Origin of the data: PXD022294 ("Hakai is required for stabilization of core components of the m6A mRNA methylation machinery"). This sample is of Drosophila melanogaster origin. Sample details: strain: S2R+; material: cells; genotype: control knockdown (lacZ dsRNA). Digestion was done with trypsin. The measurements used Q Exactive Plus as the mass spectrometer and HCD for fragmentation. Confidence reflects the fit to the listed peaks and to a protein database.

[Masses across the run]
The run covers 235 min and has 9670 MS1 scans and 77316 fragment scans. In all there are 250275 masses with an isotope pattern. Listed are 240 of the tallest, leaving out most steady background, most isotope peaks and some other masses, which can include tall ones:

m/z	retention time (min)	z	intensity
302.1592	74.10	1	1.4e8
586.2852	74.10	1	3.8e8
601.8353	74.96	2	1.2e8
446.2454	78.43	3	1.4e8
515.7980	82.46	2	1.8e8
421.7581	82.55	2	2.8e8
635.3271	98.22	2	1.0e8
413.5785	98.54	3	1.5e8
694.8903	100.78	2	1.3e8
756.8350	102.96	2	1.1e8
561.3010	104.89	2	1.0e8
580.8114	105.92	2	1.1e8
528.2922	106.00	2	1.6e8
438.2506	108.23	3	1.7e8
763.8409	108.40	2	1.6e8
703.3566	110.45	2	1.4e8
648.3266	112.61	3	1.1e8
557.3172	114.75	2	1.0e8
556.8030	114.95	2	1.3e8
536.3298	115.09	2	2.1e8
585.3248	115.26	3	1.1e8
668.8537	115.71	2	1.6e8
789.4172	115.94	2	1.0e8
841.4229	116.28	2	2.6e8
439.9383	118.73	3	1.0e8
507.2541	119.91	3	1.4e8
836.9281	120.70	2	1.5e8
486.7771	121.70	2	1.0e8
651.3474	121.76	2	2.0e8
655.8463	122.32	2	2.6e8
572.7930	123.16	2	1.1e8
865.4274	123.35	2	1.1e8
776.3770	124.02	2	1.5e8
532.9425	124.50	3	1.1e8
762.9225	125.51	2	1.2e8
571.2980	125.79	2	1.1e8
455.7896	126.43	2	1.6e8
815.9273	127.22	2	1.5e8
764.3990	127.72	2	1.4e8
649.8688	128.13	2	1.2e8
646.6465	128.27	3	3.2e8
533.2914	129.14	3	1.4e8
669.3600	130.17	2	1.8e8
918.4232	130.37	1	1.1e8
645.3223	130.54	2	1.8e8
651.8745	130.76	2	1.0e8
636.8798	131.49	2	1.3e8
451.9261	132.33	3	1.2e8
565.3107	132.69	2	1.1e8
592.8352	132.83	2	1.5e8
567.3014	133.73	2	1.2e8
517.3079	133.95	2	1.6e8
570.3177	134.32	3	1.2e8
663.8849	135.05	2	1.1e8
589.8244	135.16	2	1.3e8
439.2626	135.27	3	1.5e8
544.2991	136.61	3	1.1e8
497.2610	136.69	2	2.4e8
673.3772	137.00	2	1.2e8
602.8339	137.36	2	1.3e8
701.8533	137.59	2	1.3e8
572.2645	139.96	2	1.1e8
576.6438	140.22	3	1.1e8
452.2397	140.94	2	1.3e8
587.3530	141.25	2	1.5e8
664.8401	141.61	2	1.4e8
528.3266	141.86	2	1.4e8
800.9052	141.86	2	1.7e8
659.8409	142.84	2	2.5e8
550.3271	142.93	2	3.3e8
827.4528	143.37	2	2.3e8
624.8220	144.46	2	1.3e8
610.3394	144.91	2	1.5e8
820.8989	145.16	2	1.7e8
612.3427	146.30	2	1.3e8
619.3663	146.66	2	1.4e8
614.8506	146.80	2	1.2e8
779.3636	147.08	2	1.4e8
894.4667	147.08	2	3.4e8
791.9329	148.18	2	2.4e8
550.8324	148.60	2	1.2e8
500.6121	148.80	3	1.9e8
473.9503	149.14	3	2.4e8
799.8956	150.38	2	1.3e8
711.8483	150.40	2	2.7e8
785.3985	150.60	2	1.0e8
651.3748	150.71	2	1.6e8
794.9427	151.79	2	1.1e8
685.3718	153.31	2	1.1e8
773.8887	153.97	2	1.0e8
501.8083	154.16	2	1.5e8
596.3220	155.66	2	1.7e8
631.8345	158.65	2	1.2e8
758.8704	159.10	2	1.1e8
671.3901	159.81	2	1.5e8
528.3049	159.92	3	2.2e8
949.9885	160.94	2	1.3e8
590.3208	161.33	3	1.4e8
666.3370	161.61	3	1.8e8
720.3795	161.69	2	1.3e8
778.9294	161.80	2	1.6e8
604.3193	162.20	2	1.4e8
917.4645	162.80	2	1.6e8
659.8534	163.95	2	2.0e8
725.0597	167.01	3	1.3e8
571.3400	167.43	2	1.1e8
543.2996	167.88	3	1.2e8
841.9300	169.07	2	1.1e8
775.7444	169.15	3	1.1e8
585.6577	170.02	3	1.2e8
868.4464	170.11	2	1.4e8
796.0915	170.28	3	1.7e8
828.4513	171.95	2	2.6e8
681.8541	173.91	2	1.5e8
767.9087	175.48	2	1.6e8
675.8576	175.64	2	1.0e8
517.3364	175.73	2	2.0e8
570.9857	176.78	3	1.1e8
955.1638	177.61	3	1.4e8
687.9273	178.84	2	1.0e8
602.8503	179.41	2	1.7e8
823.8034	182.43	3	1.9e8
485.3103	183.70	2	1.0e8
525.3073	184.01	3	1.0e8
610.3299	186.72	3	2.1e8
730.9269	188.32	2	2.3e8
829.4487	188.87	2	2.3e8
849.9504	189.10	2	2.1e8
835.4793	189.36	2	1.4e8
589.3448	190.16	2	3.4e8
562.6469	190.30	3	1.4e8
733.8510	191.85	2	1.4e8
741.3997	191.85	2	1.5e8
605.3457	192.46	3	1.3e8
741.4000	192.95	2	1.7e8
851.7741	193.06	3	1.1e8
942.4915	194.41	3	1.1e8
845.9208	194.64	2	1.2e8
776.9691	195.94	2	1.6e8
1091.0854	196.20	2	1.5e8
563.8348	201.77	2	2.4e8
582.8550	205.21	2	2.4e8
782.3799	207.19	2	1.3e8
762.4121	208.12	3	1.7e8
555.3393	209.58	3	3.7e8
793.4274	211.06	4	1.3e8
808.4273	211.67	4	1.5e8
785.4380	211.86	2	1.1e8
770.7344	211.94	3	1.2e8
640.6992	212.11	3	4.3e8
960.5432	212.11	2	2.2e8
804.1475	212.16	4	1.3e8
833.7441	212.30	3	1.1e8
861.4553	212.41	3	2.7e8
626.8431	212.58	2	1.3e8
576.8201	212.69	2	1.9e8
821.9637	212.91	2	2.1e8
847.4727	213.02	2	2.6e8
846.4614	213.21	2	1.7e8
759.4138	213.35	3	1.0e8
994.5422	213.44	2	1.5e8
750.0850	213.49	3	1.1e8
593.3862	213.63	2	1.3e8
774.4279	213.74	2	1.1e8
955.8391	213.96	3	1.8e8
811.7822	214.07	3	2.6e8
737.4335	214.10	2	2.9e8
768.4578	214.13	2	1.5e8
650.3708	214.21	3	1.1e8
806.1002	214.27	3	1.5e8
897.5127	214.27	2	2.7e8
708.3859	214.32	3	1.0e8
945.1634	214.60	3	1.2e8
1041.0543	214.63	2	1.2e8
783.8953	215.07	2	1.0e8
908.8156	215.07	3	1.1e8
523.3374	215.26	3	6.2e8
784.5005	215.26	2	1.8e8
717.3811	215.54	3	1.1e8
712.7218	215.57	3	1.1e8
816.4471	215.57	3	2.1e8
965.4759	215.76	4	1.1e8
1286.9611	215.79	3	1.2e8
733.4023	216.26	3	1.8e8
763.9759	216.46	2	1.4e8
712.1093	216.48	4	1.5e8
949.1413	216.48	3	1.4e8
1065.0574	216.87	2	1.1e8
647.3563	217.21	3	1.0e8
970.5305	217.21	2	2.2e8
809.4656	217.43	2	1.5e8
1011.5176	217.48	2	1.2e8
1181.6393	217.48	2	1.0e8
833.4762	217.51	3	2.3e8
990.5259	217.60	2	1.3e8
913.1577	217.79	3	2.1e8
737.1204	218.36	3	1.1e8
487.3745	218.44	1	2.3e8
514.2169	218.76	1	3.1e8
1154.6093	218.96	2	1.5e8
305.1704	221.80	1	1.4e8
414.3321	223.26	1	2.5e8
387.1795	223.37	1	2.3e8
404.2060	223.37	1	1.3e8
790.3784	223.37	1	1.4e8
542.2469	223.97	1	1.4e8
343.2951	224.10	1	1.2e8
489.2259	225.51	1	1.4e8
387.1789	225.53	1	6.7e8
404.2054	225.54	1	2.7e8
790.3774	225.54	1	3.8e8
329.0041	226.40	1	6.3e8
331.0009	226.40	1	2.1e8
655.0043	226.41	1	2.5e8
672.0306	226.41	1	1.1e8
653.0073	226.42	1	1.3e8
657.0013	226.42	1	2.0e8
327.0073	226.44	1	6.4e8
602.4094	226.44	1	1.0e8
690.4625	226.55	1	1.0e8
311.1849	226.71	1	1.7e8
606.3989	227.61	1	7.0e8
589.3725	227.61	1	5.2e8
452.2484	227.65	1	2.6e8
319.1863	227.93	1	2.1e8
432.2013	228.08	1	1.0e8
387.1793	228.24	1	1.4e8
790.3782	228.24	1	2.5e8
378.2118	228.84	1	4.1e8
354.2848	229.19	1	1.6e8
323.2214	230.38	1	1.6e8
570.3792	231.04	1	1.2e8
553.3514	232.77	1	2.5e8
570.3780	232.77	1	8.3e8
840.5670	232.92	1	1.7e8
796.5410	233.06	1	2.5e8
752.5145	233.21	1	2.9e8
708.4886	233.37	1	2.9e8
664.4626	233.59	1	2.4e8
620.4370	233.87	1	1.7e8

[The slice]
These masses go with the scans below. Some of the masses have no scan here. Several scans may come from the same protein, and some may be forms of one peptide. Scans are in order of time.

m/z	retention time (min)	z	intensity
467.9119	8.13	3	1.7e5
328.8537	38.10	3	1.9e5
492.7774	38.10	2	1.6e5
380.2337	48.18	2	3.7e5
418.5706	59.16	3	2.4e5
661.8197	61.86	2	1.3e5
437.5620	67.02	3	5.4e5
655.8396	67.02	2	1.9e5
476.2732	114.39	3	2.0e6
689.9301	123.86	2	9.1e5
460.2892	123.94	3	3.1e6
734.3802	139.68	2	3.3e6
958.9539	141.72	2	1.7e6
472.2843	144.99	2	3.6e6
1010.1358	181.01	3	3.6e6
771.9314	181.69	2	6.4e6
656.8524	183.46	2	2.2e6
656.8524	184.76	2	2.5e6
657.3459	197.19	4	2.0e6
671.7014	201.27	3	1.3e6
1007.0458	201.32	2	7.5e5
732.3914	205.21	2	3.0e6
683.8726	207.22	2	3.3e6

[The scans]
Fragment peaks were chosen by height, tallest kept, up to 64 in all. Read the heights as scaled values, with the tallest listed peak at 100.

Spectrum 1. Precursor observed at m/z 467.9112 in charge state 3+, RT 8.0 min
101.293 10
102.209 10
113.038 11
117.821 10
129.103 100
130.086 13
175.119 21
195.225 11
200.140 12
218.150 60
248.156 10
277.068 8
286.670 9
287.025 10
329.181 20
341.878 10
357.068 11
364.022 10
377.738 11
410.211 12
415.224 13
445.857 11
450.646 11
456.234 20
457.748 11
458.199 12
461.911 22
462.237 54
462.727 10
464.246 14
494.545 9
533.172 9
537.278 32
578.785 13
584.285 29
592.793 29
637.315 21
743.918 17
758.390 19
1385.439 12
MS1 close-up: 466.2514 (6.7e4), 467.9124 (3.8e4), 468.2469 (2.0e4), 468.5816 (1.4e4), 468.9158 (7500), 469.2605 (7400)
Ions assigned: no ion series assigned
Leading candidate: none found

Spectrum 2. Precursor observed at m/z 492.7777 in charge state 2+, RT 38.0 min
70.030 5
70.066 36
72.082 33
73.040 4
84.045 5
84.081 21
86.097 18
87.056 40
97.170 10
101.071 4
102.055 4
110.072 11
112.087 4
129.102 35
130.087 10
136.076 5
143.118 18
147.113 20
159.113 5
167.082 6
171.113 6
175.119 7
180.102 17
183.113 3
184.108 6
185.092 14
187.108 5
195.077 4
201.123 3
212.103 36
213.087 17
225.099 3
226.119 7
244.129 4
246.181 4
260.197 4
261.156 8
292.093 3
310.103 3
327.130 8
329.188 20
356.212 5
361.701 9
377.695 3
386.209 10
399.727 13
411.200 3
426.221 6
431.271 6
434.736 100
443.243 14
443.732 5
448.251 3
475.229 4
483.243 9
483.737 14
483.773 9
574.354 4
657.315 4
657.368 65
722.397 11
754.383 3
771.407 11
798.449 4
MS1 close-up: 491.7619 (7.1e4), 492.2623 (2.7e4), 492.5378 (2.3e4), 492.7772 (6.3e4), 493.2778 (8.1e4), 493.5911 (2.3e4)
Ions assigned:
y1: 147.113
y2: 261.156
y5: 574.354
y6++: 356.212
y7: 798.449
y7++: 399.727
y8++: 443.243
b2: 187.108
b4: 411.200
y1-H2O: 129.102
y1-NH3: 130.087
y2-NH3: 244.129
a2: 159.113
precursor-H2O++: 483.773
V immonium: 72.082
K-NH3 immonium: 84.081
L/I immonium: 86.097
N immonium: 87.056
H immonium: 110.072
Leading candidate: VSSHSLLNK
Confidence: firm, 99%
Protein: GATOR complex protein Iml1 (Iml1, Q9W0E3)

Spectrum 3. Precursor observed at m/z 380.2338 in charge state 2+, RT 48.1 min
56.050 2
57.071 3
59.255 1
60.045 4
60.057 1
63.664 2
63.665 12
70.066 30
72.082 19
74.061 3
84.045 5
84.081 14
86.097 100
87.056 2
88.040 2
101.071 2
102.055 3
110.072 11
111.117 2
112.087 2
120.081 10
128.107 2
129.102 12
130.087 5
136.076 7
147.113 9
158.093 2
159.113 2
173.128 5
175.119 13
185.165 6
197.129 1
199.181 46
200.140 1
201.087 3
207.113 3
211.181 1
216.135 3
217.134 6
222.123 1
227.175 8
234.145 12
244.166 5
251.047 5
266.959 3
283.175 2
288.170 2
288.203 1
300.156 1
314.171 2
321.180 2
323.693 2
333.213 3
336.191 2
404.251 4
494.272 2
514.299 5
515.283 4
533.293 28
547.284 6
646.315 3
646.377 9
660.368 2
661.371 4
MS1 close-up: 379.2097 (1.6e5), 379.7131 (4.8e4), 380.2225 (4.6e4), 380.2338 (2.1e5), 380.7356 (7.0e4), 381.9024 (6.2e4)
Ions assigned:
y1: 147.113
y2: 234.145
y3: 333.213
y4: 404.251
y5: 533.293
y6: 646.377
y6++: 323.693
b2: 227.175
y1-H2O: 129.102
y1-NH3: 130.087
y2-H2O: 216.135
y5-H2O: 515.283
a2: 199.181
EA internal: 201.087
EAV internal: 300.156
IEA internal: 314.171
S immonium: 60.045
V immonium: 72.082
E-H2O immonium: 84.045
K-NH3 immonium: 84.081
L/I immonium: 86.097
E immonium: 102.055
Leading candidate: LIEAVSK
Confidence: firm, 98%
Protein: GATOR complex protein Iml1 (Iml1, Q9W0E3)

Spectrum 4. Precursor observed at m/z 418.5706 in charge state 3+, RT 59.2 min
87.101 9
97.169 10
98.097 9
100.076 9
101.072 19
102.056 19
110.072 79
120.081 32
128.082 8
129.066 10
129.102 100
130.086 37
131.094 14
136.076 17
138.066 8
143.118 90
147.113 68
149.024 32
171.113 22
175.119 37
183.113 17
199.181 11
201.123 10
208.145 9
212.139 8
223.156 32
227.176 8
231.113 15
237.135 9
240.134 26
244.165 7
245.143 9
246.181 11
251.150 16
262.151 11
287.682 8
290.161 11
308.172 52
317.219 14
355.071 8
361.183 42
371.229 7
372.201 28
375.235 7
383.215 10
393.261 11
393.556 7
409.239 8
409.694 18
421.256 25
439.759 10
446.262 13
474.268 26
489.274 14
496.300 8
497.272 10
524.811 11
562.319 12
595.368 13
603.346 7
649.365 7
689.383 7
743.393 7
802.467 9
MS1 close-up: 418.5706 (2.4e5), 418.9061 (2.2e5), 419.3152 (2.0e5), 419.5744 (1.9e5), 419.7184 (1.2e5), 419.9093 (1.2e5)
Ions assigned: no ion series assigned
Leading candidate: unknown

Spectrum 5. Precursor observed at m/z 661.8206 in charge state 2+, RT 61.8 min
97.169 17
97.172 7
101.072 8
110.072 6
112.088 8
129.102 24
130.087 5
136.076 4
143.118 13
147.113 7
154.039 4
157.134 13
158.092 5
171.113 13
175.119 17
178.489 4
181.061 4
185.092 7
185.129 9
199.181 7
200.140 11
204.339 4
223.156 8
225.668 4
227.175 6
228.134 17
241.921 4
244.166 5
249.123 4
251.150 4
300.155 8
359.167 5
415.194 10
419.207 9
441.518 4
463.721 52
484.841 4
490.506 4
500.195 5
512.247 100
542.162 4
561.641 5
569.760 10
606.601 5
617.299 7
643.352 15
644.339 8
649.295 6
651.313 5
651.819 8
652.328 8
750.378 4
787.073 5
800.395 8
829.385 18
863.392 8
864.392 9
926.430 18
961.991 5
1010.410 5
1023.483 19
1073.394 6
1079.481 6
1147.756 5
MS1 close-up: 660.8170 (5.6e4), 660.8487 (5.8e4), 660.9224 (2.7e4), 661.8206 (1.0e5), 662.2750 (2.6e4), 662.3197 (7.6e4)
Ions assigned:
y1: 175.119
y7: 617.299
y9: 829.385
y9++: 415.194
y10: 926.430
y10++: 463.721
y11: 1023.483
y11++: 512.247
y12++: 569.760
b2: 185.129
b3: 300.155
y1-NH3: 158.092
a2: 157.134
R-NH3 immonium: 112.088
Leading candidate: ALDPPPDAEAGGGR
Confidence: good, 90%
Protein: GATOR complex protein Iml1 (Iml1, Q9W0E3)

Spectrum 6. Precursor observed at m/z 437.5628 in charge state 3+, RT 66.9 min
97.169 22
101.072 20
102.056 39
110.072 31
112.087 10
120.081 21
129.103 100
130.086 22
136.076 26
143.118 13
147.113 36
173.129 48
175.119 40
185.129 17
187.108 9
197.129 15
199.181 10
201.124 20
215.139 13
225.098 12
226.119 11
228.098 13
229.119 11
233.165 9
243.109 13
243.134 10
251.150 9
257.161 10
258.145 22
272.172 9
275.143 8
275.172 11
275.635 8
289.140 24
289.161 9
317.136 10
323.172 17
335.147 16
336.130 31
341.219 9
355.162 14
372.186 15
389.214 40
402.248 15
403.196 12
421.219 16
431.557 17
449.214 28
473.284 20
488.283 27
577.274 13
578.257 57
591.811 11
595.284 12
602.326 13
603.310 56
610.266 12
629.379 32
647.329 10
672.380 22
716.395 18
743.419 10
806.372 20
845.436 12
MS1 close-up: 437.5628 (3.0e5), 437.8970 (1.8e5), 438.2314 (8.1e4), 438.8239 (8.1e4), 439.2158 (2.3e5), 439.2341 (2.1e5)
Ions assigned:
y1: 147.113
y2: 275.172
y3: 389.214
y4: 488.283
y5: 603.310
y6: 716.395
y7: 845.436
y10++: 591.811
b5: 595.284
y1-H2O: 129.103
y1-NH3: 130.086
y2-H2O: 257.161
y2-NH3: 258.145
y3-NH3: 372.186
b3-H2O: 335.147
b3-NH3: 336.130
b4-NH3: 449.214
b5-H2O: 577.274
b5-NH3: 578.257
b5-H2O++: 289.140
b7-NH3: 806.372
b7-H2O++: 403.196
a1: 101.072
precursor-H2O+++: 431.557
ID-CO internal: 201.124
LE-CO internal: 215.139
SH internal: 225.098
ID internal: 229.119
NQ internal: 243.109
LE internal: 243.134
HL internal: 251.150
E immonium: 102.056
H immonium: 110.072
Leading candidate: QSHLEIDVNQK
Confidence: firm, 99%
Protein: GATOR complex protein Iml1 (Iml1, Q9W0E3)

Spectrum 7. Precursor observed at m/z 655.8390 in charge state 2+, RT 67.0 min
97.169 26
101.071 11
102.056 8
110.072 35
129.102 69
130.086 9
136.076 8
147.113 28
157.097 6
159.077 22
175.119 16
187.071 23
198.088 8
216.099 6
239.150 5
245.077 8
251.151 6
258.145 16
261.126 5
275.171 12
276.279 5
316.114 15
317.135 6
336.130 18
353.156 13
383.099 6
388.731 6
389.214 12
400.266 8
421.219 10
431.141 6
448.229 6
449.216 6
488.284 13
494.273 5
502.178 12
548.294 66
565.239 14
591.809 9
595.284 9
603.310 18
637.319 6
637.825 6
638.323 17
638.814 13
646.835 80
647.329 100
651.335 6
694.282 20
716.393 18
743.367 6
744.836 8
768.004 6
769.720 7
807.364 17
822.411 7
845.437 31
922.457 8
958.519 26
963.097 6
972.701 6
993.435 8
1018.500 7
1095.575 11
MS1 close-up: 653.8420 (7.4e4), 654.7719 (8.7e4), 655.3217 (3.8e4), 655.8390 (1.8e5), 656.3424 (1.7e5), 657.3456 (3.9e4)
Same neutral mass as scan 6, in a different charge state and at about the same time. Shared peaks include scan 6's y1, y2, y3, y4, y5, y6, y7 and y10++.
Ions assigned:
y1: 147.113
y2: 275.171
y3: 389.214
y4: 488.284
y5: 603.310
y6: 716.393
y7: 845.437
y8: 958.519
y9: 1095.575
y9++: 548.294
y10++: 591.809
b2: 216.099
b3: 353.156
b5: 595.284
b8: 922.457
y1-H2O: 129.102
y1-NH3: 130.086
y2-NH3: 258.145
b2-H2O: 198.088
b3-NH3: 336.130
b4-H2O: 448.229
b4-NH3: 449.216
b9-H2O: 1018.500
a1: 101.071
precursor-H2O++: 646.835
precursor-NH3++: 647.329
HL internal: 251.151
E immonium: 102.056
H immonium: 110.072
Leading candidate: QSHLEIDVNQK
Confidence: firm, 99%
Protein: GATOR complex protein Iml1 (Iml1, Q9W0E3)

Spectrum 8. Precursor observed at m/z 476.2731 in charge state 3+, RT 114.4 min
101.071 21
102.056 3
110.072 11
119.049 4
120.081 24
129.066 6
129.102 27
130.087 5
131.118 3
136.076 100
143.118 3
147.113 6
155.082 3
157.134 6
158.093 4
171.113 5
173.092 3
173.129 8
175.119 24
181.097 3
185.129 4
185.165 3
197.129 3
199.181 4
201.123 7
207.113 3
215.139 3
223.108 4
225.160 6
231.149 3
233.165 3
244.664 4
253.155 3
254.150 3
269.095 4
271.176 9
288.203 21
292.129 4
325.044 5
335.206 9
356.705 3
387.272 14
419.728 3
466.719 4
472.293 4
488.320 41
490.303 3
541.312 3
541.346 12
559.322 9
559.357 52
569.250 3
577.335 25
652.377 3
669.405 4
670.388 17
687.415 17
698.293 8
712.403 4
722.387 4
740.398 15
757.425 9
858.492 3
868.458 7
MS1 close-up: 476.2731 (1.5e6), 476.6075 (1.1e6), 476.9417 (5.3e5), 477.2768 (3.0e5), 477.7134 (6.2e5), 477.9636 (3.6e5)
Ions assigned:
y1: 175.119
y2: 288.203
y3: 387.272
y4: 488.320
y4++: 244.664
y5: 559.357
y6: 687.415
b4: 490.303
b5: 577.335
b6: 740.398
b7: 868.458
y1-NH3: 158.093
y2-NH3: 271.176
y5-H2O: 541.346
y6-H2O: 669.405
y6-NH3: 670.388
y6-H2O++: 335.206
b2-NH3: 225.160
b4-H2O: 472.293
b5-H2O: 559.322
b6-H2O: 722.387
a6: 712.403
AT-H2O internal: 155.082
AT internal: 173.092
TV-CO internal: 173.129
TV internal: 201.123
YQ internal: 292.129
Q immonium: 101.071
F immonium: 120.081
Y immonium: 136.076
Leading candidate: KLFTSYQATVLR
Confidence: firm, 99%
Protein: GATOR complex protein Iml1 (Iml1, Q9W0E3)

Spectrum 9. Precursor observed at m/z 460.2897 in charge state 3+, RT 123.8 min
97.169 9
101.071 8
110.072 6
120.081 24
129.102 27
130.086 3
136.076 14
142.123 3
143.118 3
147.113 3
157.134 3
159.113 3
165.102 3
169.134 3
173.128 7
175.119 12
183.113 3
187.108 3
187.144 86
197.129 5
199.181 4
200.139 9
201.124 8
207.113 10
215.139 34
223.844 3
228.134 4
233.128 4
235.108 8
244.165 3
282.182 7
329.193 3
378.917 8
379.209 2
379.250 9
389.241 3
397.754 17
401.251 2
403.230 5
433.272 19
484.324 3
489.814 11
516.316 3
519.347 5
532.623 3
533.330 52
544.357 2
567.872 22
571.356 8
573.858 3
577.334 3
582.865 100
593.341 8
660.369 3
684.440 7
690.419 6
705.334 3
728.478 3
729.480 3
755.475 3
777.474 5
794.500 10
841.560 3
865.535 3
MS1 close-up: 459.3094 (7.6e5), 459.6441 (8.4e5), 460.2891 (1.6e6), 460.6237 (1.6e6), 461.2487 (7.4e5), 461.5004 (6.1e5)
Ions assigned:
y1: 175.119
y3: 329.193
y3++: 165.102
y7: 794.500
y7++: 397.754
y8: 865.535
y8++: 433.272
y9++: 489.814
y10++: 533.330
y11++: 582.865
b2: 215.139
y7-NH3++: 389.241
y11-H2O++: 573.858
b2-H2O: 197.129
a2: 187.144
VS-CO internal: 159.113
SI-CO internal: 173.128
SI-H2O internal: 183.113
VS internal: 187.108
SI internal: 201.124
IAP internal: 282.182
Leading candidate: TIVSIAPIVRPGR
Confidence: firm, 99%
Protein: GATOR complex protein Iml1 (Iml1, Q9W0E3)

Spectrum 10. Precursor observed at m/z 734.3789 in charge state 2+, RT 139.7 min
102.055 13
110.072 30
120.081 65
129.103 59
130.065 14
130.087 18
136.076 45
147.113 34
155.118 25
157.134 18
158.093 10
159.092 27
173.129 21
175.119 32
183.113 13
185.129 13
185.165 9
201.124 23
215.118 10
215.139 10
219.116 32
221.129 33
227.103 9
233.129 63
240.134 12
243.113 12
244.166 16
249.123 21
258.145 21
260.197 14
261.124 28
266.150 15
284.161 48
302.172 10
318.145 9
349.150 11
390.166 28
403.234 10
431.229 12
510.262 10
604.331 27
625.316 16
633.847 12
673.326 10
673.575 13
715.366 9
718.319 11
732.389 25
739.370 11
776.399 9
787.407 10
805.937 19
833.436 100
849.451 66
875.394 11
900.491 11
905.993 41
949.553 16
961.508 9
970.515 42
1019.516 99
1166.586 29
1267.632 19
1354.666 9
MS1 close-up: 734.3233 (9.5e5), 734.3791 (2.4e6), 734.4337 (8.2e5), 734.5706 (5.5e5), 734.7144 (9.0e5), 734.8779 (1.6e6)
Ions assigned:
y1: 147.113
y2: 260.197
y5: 604.331
y6: 732.389
y7: 833.436
y8: 1019.516
y8++: 510.262
y9: 1166.586
y10: 1267.632
y11: 1354.666
b2: 201.124
b3: 302.172
y1-H2O: 129.103
y1-NH3: 130.087
y6-NH3: 715.366
y10-H2O++: 625.316
b2-H2O: 183.113
b3-H2O: 284.161
b4-H2O: 431.229
a2: 173.129
TF-CO internal: 221.129
TF internal: 249.123
E immonium: 102.055
F immonium: 120.081
W immonium: 159.092
Leading candidate: LSTFWTQSQELK
Confidence: firm, 99%
Protein: GATOR complex protein Iml1 (Iml1, Q9W0E3)

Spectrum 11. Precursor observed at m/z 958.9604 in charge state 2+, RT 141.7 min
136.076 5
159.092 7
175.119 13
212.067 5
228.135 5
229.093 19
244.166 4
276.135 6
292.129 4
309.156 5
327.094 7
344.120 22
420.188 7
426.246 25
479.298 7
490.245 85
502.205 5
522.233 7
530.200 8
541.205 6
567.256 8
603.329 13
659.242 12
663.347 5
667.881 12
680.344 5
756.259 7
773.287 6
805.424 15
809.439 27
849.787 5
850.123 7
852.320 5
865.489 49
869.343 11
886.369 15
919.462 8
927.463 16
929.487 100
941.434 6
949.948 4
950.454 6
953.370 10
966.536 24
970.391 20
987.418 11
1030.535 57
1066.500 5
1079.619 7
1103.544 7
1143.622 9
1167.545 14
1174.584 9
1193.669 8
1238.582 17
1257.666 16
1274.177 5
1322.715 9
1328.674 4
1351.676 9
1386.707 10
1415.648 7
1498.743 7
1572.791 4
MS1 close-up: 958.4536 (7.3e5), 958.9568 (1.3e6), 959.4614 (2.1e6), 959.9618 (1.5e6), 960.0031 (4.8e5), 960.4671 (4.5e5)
Ions assigned:
y1: 175.119
y4: 490.245
y5: 603.329
y8: 929.487
y9: 1030.535
y10: 1143.622
y11: 1257.666
y12: 1386.707
y13: 1572.791
b2: 229.093
b3: 344.120
b4: 530.200
b5: 659.242
b6: 773.287
b7: 886.369
b8: 987.418
y4-CH4SO: 426.246
y8-CH4SO: 865.489
y9-CH4SO: 966.536
y10-CH4SO: 1079.619
y11-CH4SO: 1193.669
y12-CH4SO: 1322.715
b2-NH3: 212.067
b3-NH3: 327.094
b6-NH3: 756.259
b7-NH3: 869.343
b8-NH3: 970.391
a4: 502.205
precursor-NH3++: 949.948
NL internal: 228.135
W immonium: 159.092
precursor-NH3++ M+1: 950.454
Leading candidate: NNDWENLTPTQIPAM(ox)R at M+1
Confidence: good, 90%
Protein: GATOR complex protein Iml1 (Iml1, Q9W0E3)

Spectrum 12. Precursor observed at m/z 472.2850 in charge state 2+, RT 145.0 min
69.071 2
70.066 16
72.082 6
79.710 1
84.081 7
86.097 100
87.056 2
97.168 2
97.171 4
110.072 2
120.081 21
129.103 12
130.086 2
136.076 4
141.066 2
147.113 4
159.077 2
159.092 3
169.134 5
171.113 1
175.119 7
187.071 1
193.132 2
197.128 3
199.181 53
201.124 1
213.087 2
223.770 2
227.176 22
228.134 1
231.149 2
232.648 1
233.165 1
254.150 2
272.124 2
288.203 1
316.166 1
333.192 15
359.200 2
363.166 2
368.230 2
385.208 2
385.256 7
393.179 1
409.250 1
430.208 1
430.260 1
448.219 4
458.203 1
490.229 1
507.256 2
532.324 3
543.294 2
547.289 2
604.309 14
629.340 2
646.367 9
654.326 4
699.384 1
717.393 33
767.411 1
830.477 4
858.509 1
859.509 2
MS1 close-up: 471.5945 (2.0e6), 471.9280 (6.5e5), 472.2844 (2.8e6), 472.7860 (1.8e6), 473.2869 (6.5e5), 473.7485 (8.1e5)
Ions assigned:
y1: 147.113
y2: 333.192
y3: 448.219
y4: 547.289
y5: 604.309
y6: 717.393
y6++: 359.200
y7: 830.477
b2: 227.176
y1-H2O: 129.103
y1-NH3: 130.086
y2-NH3: 316.166
y3-H2O: 430.208
y6-H2O: 699.384
a2: 199.181
IG internal: 171.113
GVD internal: 272.124
IGVD internal: 385.208
GVDW internal: 458.203
V immonium: 72.082
K-NH3 immonium: 84.081
L/I immonium: 86.097
W immonium: 159.092
Leading candidate: IIIGVDWK
Confidence: firm, 99%
Protein: GATOR complex protein Iml1 (Iml1, Q9W0E3)
Likely also present: KYSQFINFPIR (3+, m/z 471.60): y1 175.119, y2 288.203, y3 385.256, b4 507.256, y4 532.324, y5 646.367, b5 654.326, b6 767.411

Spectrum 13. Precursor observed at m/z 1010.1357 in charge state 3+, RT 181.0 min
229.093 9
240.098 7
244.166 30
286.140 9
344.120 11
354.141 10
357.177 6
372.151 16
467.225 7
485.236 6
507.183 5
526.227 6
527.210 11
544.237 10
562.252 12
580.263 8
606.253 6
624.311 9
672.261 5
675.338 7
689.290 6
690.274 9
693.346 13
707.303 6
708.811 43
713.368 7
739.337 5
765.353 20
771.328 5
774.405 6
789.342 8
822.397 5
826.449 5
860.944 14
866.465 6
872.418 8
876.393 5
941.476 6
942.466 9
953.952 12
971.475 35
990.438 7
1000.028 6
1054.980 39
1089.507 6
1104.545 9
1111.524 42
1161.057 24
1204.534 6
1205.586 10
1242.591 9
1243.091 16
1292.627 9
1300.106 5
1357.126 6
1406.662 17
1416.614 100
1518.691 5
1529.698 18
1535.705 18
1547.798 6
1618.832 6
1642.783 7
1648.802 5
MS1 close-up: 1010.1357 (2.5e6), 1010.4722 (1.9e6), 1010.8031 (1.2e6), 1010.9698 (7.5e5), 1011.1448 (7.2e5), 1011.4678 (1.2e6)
Ions assigned:
y5: 624.311
y6: 739.337
y7: 876.393
y8: 990.438
y9: 1089.507
y10: 1204.534
y12: 1416.614
y12++: 708.811
y13: 1529.698
y13++: 765.353
y14: 1642.783
y15++: 872.418
y16++: 953.952
y18++: 1054.980
y19++: 1111.524
y20++: 1161.057
y21++: 1242.591
y22++: 1300.106
y23++: 1357.126
b5: 544.237
b6: 707.303
b5-H2O: 526.227
b5-NH3: 527.210
b6-H2O: 689.290
b6-NH3: 690.274
b7-NH3: 789.342
NN internal: 229.093
NND internal: 344.120
NNDY internal: 507.183
y21++ M+1: 1243.091
Leading candidate: SLNNDYVISDYTLLPDDVNHDYAQSR at M+1
Confidence: firm, 99%
Protein: GATOR complex protein Iml1 (Iml1, Q9W0E3)

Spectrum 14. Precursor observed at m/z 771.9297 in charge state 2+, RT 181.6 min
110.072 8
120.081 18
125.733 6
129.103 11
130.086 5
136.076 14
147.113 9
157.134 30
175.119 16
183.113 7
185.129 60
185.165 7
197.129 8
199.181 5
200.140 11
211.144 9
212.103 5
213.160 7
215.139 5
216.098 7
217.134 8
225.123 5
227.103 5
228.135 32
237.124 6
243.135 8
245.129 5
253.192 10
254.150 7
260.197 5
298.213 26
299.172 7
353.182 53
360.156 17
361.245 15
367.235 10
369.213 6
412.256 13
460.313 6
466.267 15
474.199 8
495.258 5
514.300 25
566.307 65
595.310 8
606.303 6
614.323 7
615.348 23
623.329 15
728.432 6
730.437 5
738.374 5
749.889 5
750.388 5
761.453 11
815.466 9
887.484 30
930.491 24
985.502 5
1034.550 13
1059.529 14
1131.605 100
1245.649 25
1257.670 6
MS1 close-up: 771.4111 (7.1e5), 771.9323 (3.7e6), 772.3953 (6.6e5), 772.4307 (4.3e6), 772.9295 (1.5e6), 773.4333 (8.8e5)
Ions assigned:
y1: 147.113
y2: 260.197
y3: 361.245
y4: 460.313
y8: 887.484
y9: 1034.550
y10: 1131.605
y10++: 566.307
y11: 1245.649
y11++: 623.329
b2: 185.129
b3: 298.213
b4: 412.256
y1-H2O: 129.103
y1-NH3: 130.086
y11-H2O++: 614.323
a2: 157.134
TI-H2O internal: 197.129
IN-CO internal: 200.140
NP internal: 212.103
TI internal: 215.139
SQ internal: 216.098
PF-CO internal: 217.134
IN internal: 228.135
PF internal: 245.129
PFD internal: 360.156
NPFD internal: 474.199
F immonium: 120.081
Leading candidate: ALINPFDPSQVTIK
Confidence: firm, 99%
Protein: GATOR complex protein Iml1 (Iml1, Q9W0E3)

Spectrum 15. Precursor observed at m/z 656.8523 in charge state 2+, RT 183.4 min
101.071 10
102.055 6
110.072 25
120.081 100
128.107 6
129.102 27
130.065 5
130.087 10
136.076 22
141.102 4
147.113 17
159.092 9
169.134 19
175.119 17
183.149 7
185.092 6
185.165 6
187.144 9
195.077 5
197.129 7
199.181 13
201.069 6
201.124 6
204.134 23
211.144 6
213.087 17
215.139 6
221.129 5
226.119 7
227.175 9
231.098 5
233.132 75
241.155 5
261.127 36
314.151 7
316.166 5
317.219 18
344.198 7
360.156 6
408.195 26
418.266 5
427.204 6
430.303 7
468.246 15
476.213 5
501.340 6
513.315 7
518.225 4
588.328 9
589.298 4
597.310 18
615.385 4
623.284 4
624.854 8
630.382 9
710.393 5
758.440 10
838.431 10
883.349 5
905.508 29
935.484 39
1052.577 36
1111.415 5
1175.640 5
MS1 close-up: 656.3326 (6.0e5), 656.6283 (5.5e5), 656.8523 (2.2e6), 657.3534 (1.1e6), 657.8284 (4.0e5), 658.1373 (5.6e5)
Ions assigned:
y1: 147.113
y2: 204.134
y3: 317.219
y4: 430.303
y5: 501.340
y6: 630.382
y7: 758.440
y8: 905.508
y9: 1052.577
b2: 261.127
b3: 408.195
y1-H2O: 129.102
y1-NH3: 130.087
b2-CH4SO: 197.129
b3-CH4SO: 344.198
a2: 233.132
precursor-CH4SO++: 624.854
IL-CO internal: 199.181
IL internal: 227.175
FQEA internal: 476.213
Q immonium: 101.071
E immonium: 102.055
F immonium: 120.081
Leading candidate: M(ox)LFFQEAILGK
Confidence: firm, 99%
Protein: GATOR complex protein Iml1 (Iml1, Q9W0E3)

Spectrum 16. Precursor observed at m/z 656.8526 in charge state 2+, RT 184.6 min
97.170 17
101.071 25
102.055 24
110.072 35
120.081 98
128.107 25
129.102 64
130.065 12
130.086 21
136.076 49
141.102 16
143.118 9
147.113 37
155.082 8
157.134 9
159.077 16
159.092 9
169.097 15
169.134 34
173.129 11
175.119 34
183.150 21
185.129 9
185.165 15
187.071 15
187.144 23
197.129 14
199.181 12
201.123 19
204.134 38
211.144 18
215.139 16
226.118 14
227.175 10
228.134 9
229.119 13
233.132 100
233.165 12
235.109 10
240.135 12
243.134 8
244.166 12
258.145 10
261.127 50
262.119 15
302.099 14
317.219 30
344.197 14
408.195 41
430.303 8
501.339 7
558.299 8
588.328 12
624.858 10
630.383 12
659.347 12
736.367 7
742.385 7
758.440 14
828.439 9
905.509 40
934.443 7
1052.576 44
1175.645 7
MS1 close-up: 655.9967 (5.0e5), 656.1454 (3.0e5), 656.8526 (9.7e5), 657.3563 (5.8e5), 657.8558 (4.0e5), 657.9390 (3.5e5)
Same precursor as scan 15. The peaks in common include scan 15's y2, y3, y4, y5, y6, y7, y8 and y9.
Ions assigned:
y1: 147.113
y2: 204.134
y3: 317.219
y4: 430.303
y5: 501.339
y6: 630.383
y7: 758.440
y8: 905.509
y9: 1052.576
b2: 261.127
b3: 408.195
y1-H2O: 129.102
y1-NH3: 130.086
b2-CH4SO: 197.129
b3-CH4SO: 344.197
a2: 233.132
precursor-CH4SO++: 624.858
AI-CO internal: 157.134
AI internal: 185.129
IL-CO internal: 199.181
IL internal: 227.175
Q immonium: 101.071
E immonium: 102.055
F immonium: 120.081
Leading candidate: M(ox)LFFQEAILGK
Confidence: firm, 99%
Protein: GATOR complex protein Iml1 (Iml1, Q9W0E3)

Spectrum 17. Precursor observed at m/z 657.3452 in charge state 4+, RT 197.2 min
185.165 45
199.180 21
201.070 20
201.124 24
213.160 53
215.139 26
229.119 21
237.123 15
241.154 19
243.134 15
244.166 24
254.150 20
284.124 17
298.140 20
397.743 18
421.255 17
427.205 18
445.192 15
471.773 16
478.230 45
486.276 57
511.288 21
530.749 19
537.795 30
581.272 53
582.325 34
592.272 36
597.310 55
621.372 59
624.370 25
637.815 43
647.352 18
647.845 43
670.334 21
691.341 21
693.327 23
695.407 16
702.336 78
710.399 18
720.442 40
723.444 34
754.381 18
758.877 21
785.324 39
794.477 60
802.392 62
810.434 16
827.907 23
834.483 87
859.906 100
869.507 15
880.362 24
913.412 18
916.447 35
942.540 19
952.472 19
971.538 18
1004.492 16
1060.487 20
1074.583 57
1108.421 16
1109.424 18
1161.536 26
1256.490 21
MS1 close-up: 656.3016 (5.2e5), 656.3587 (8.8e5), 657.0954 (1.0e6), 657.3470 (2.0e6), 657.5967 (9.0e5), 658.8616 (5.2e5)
Ions assigned:
y6: 785.324
y7: 913.412
y8: 1060.487
y8++: 530.749
y9: 1161.536
y9++: 581.272
y10++: 637.815
y11++: 702.336
y12++: 758.877
y13++: 802.392
y14++: 859.906
y15++: 916.447
b2: 213.160
b6: 624.370
b7: 723.444
b8: 794.477
b8++: 397.743
y11-CH4SO++: 670.334
y11-H2O++: 693.327
y14-CH4SO++: 827.907
a2: 185.165
PAD internal: 284.124
DSIE internal: 445.192
Leading candidate: IVKPADVALDSIEITFKDQYM(ox)GR at M+1
Confidence: firm, 99%
Protein: GATOR complex protein Iml1 (Iml1, Q9W0E3)

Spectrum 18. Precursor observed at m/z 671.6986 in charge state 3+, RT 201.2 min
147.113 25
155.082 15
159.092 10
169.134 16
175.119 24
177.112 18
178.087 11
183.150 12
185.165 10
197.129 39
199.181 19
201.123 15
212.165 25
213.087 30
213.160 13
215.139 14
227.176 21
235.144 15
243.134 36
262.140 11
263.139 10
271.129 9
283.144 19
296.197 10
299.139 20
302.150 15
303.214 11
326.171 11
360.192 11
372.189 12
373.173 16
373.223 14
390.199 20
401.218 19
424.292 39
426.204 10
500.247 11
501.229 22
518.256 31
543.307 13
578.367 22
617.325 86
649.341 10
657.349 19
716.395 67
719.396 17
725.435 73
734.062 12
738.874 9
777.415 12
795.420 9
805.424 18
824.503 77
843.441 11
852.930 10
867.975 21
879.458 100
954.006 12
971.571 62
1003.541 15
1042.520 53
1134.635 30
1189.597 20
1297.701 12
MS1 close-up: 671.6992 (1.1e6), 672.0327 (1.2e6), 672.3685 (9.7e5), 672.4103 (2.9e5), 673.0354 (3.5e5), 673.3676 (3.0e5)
Ions assigned:
y1: 147.113
y2: 262.140
y3: 390.199
y4: 518.256
y5: 617.325
y6: 716.395
y7: 879.458
y8: 1042.520
y9: 1189.597
b4: 424.292
b6: 578.367
b7: 725.435
b8: 824.503
b9: 971.571
b10: 1134.635
b11: 1297.701
y3-H2O: 372.189
y3-NH3: 373.173
y4-H2O: 500.247
y4-NH3: 501.229
b15-NH3++: 867.975
PG internal: 155.082
PV-CO internal: 169.134
PV internal: 197.129
YV-CO internal: 235.144
YV internal: 263.139
PVV internal: 296.197
PGF internal: 302.150
VPGF internal: 401.218
YYV internal: 426.204
Leading candidate: KPVVPGFVFYYVVQQDK
Confidence: firm, 99%
Protein: GATOR complex protein Iml1 (Iml1, Q9W0E3)

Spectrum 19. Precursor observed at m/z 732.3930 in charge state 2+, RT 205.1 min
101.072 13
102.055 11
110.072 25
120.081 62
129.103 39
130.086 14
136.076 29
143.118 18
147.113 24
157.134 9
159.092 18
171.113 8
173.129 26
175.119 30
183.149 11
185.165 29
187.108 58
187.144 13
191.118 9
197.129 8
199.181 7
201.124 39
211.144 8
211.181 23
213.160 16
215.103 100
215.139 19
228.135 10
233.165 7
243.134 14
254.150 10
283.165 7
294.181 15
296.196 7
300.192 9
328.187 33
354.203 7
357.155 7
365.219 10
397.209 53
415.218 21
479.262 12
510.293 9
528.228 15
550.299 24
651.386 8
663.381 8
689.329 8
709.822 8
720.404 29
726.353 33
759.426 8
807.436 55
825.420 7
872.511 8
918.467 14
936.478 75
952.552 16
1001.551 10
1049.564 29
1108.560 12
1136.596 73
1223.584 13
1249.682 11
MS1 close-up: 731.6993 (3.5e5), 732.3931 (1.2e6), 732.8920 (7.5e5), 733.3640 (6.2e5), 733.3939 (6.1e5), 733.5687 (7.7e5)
Ions assigned:
y1: 147.113
y2: 294.181
y3: 365.219
y4: 479.262
y5: 550.299
y6: 663.381
y7: 720.404
y8: 807.436
y9: 936.478
y10: 1049.564
y11: 1136.596
y12: 1249.682
b2: 215.103
b3: 328.187
b4: 415.218
y1-H2O: 129.103
y1-NH3: 130.086
y9-H2O: 918.467
b4-H2O: 397.209
b5-H2O: 510.293
a2: 187.108
a3: 300.192
GI-CO internal: 143.118
GI internal: 171.113
IS-CO internal: 173.129
VI-CO internal: 185.165
IS internal: 201.124
VI internal: 213.160
IE-CO internal: 215.139
IE internal: 243.134
E immonium: 102.055
F immonium: 120.081
Leading candidate: DVISIESGIANAFK
Confidence: firm, 99%
Protein: GATOR complex protein Iml1 (Iml1, Q9W0E3)

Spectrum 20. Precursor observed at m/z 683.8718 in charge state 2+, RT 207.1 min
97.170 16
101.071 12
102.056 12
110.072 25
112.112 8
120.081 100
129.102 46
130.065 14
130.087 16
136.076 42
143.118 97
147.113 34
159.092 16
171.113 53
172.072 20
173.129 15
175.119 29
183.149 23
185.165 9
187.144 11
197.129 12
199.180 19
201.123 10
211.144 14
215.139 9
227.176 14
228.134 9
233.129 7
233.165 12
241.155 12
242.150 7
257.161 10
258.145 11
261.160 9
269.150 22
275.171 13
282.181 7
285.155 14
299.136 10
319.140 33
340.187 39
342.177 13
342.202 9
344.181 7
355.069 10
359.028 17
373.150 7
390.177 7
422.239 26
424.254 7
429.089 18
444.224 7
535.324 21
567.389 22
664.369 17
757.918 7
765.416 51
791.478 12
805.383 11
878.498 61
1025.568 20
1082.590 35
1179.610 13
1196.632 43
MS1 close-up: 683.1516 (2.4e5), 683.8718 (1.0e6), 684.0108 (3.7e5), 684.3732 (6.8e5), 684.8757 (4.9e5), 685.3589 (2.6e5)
Ions assigned:
y1: 147.113
y2: 275.171
y3: 422.239
y4: 535.324
y5: 664.369
y6: 765.416
y7: 878.498
y8: 1025.568
y9: 1082.590
y10: 1196.632
b2: 171.113
b3: 285.155
b4: 342.177
y1-H2O: 129.102
y1-NH3: 130.087
y2-NH3: 258.145
y10-NH3: 1179.610
a2: 143.118
a3: 257.161
NG internal: 172.072
LT-CO internal: 187.144
LT-H2O internal: 197.129
LT internal: 215.139
FL-CO internal: 233.165
FL internal: 261.160
NGF internal: 319.140
LTE internal: 344.181
Q immonium: 101.071
E immonium: 102.056
F immonium: 120.081
Leading candidate: AVNGFLTELFQK
Confidence: firm, 99%
Protein: GATOR complex protein Iml1 (Iml1, Q9W0E3)

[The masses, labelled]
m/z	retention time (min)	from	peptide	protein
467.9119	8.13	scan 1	no label	-
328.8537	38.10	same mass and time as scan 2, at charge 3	VSSHSLLNK	Iml1
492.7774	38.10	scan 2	VSSHSLLNK	Iml1
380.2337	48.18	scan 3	LIEAVSK	Iml1
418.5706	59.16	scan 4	no label	-
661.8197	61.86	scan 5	ALDPPPDAEAGGGR	Iml1
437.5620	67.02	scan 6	QSHLEIDVNQK	Iml1
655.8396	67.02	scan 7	QSHLEIDVNQK	Iml1
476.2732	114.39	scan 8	KLFTSYQATVLR	Iml1
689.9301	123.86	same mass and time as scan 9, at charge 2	TIVSIAPIVRPGR	Iml1
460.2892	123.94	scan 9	TIVSIAPIVRPGR	Iml1
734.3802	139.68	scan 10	LSTFWTQSQELK	Iml1
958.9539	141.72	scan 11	NNDWENLTPTQIPAM(ox)R at M+1	Iml1
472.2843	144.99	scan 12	IIIGVDWK	Iml1
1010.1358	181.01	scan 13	SLNNDYVISDYTLLPDDVNHDYAQSR at M+1	Iml1
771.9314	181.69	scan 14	ALINPFDPSQVTIK	Iml1
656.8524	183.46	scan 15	M(ox)LFFQEAILGK	Iml1
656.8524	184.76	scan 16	M(ox)LFFQEAILGK	Iml1
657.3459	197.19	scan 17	IVKPADVALDSIEITFKDQYM(ox)GR at M+1	Iml1
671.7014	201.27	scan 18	KPVVPGFVFYYVVQQDK	Iml1
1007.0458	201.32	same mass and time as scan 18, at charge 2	KPVVPGFVFYYVVQQDK	Iml1
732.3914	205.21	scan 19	DVISIESGIANAFK	Iml1
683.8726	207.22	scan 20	AVNGFLTELFQK	Iml1

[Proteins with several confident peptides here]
- Scans 2, 3, 5, 6, 7, 8, 9, 10, 11, 12, 13, 14, 15, 16, 17, 18, 19 and 20: 16 peptides of GATOR complex protein Iml1 (Iml1, Q9W0E3). These scans cover residues 64-77, 88-110, 196-207, 277-288, 508-523, 562-588, 655-663, 745-758, 761-768, 788-813, 1004-1010, 1191-1207, 1272-1282, 1385-1395 and 1514-1525 of its 1544 residues.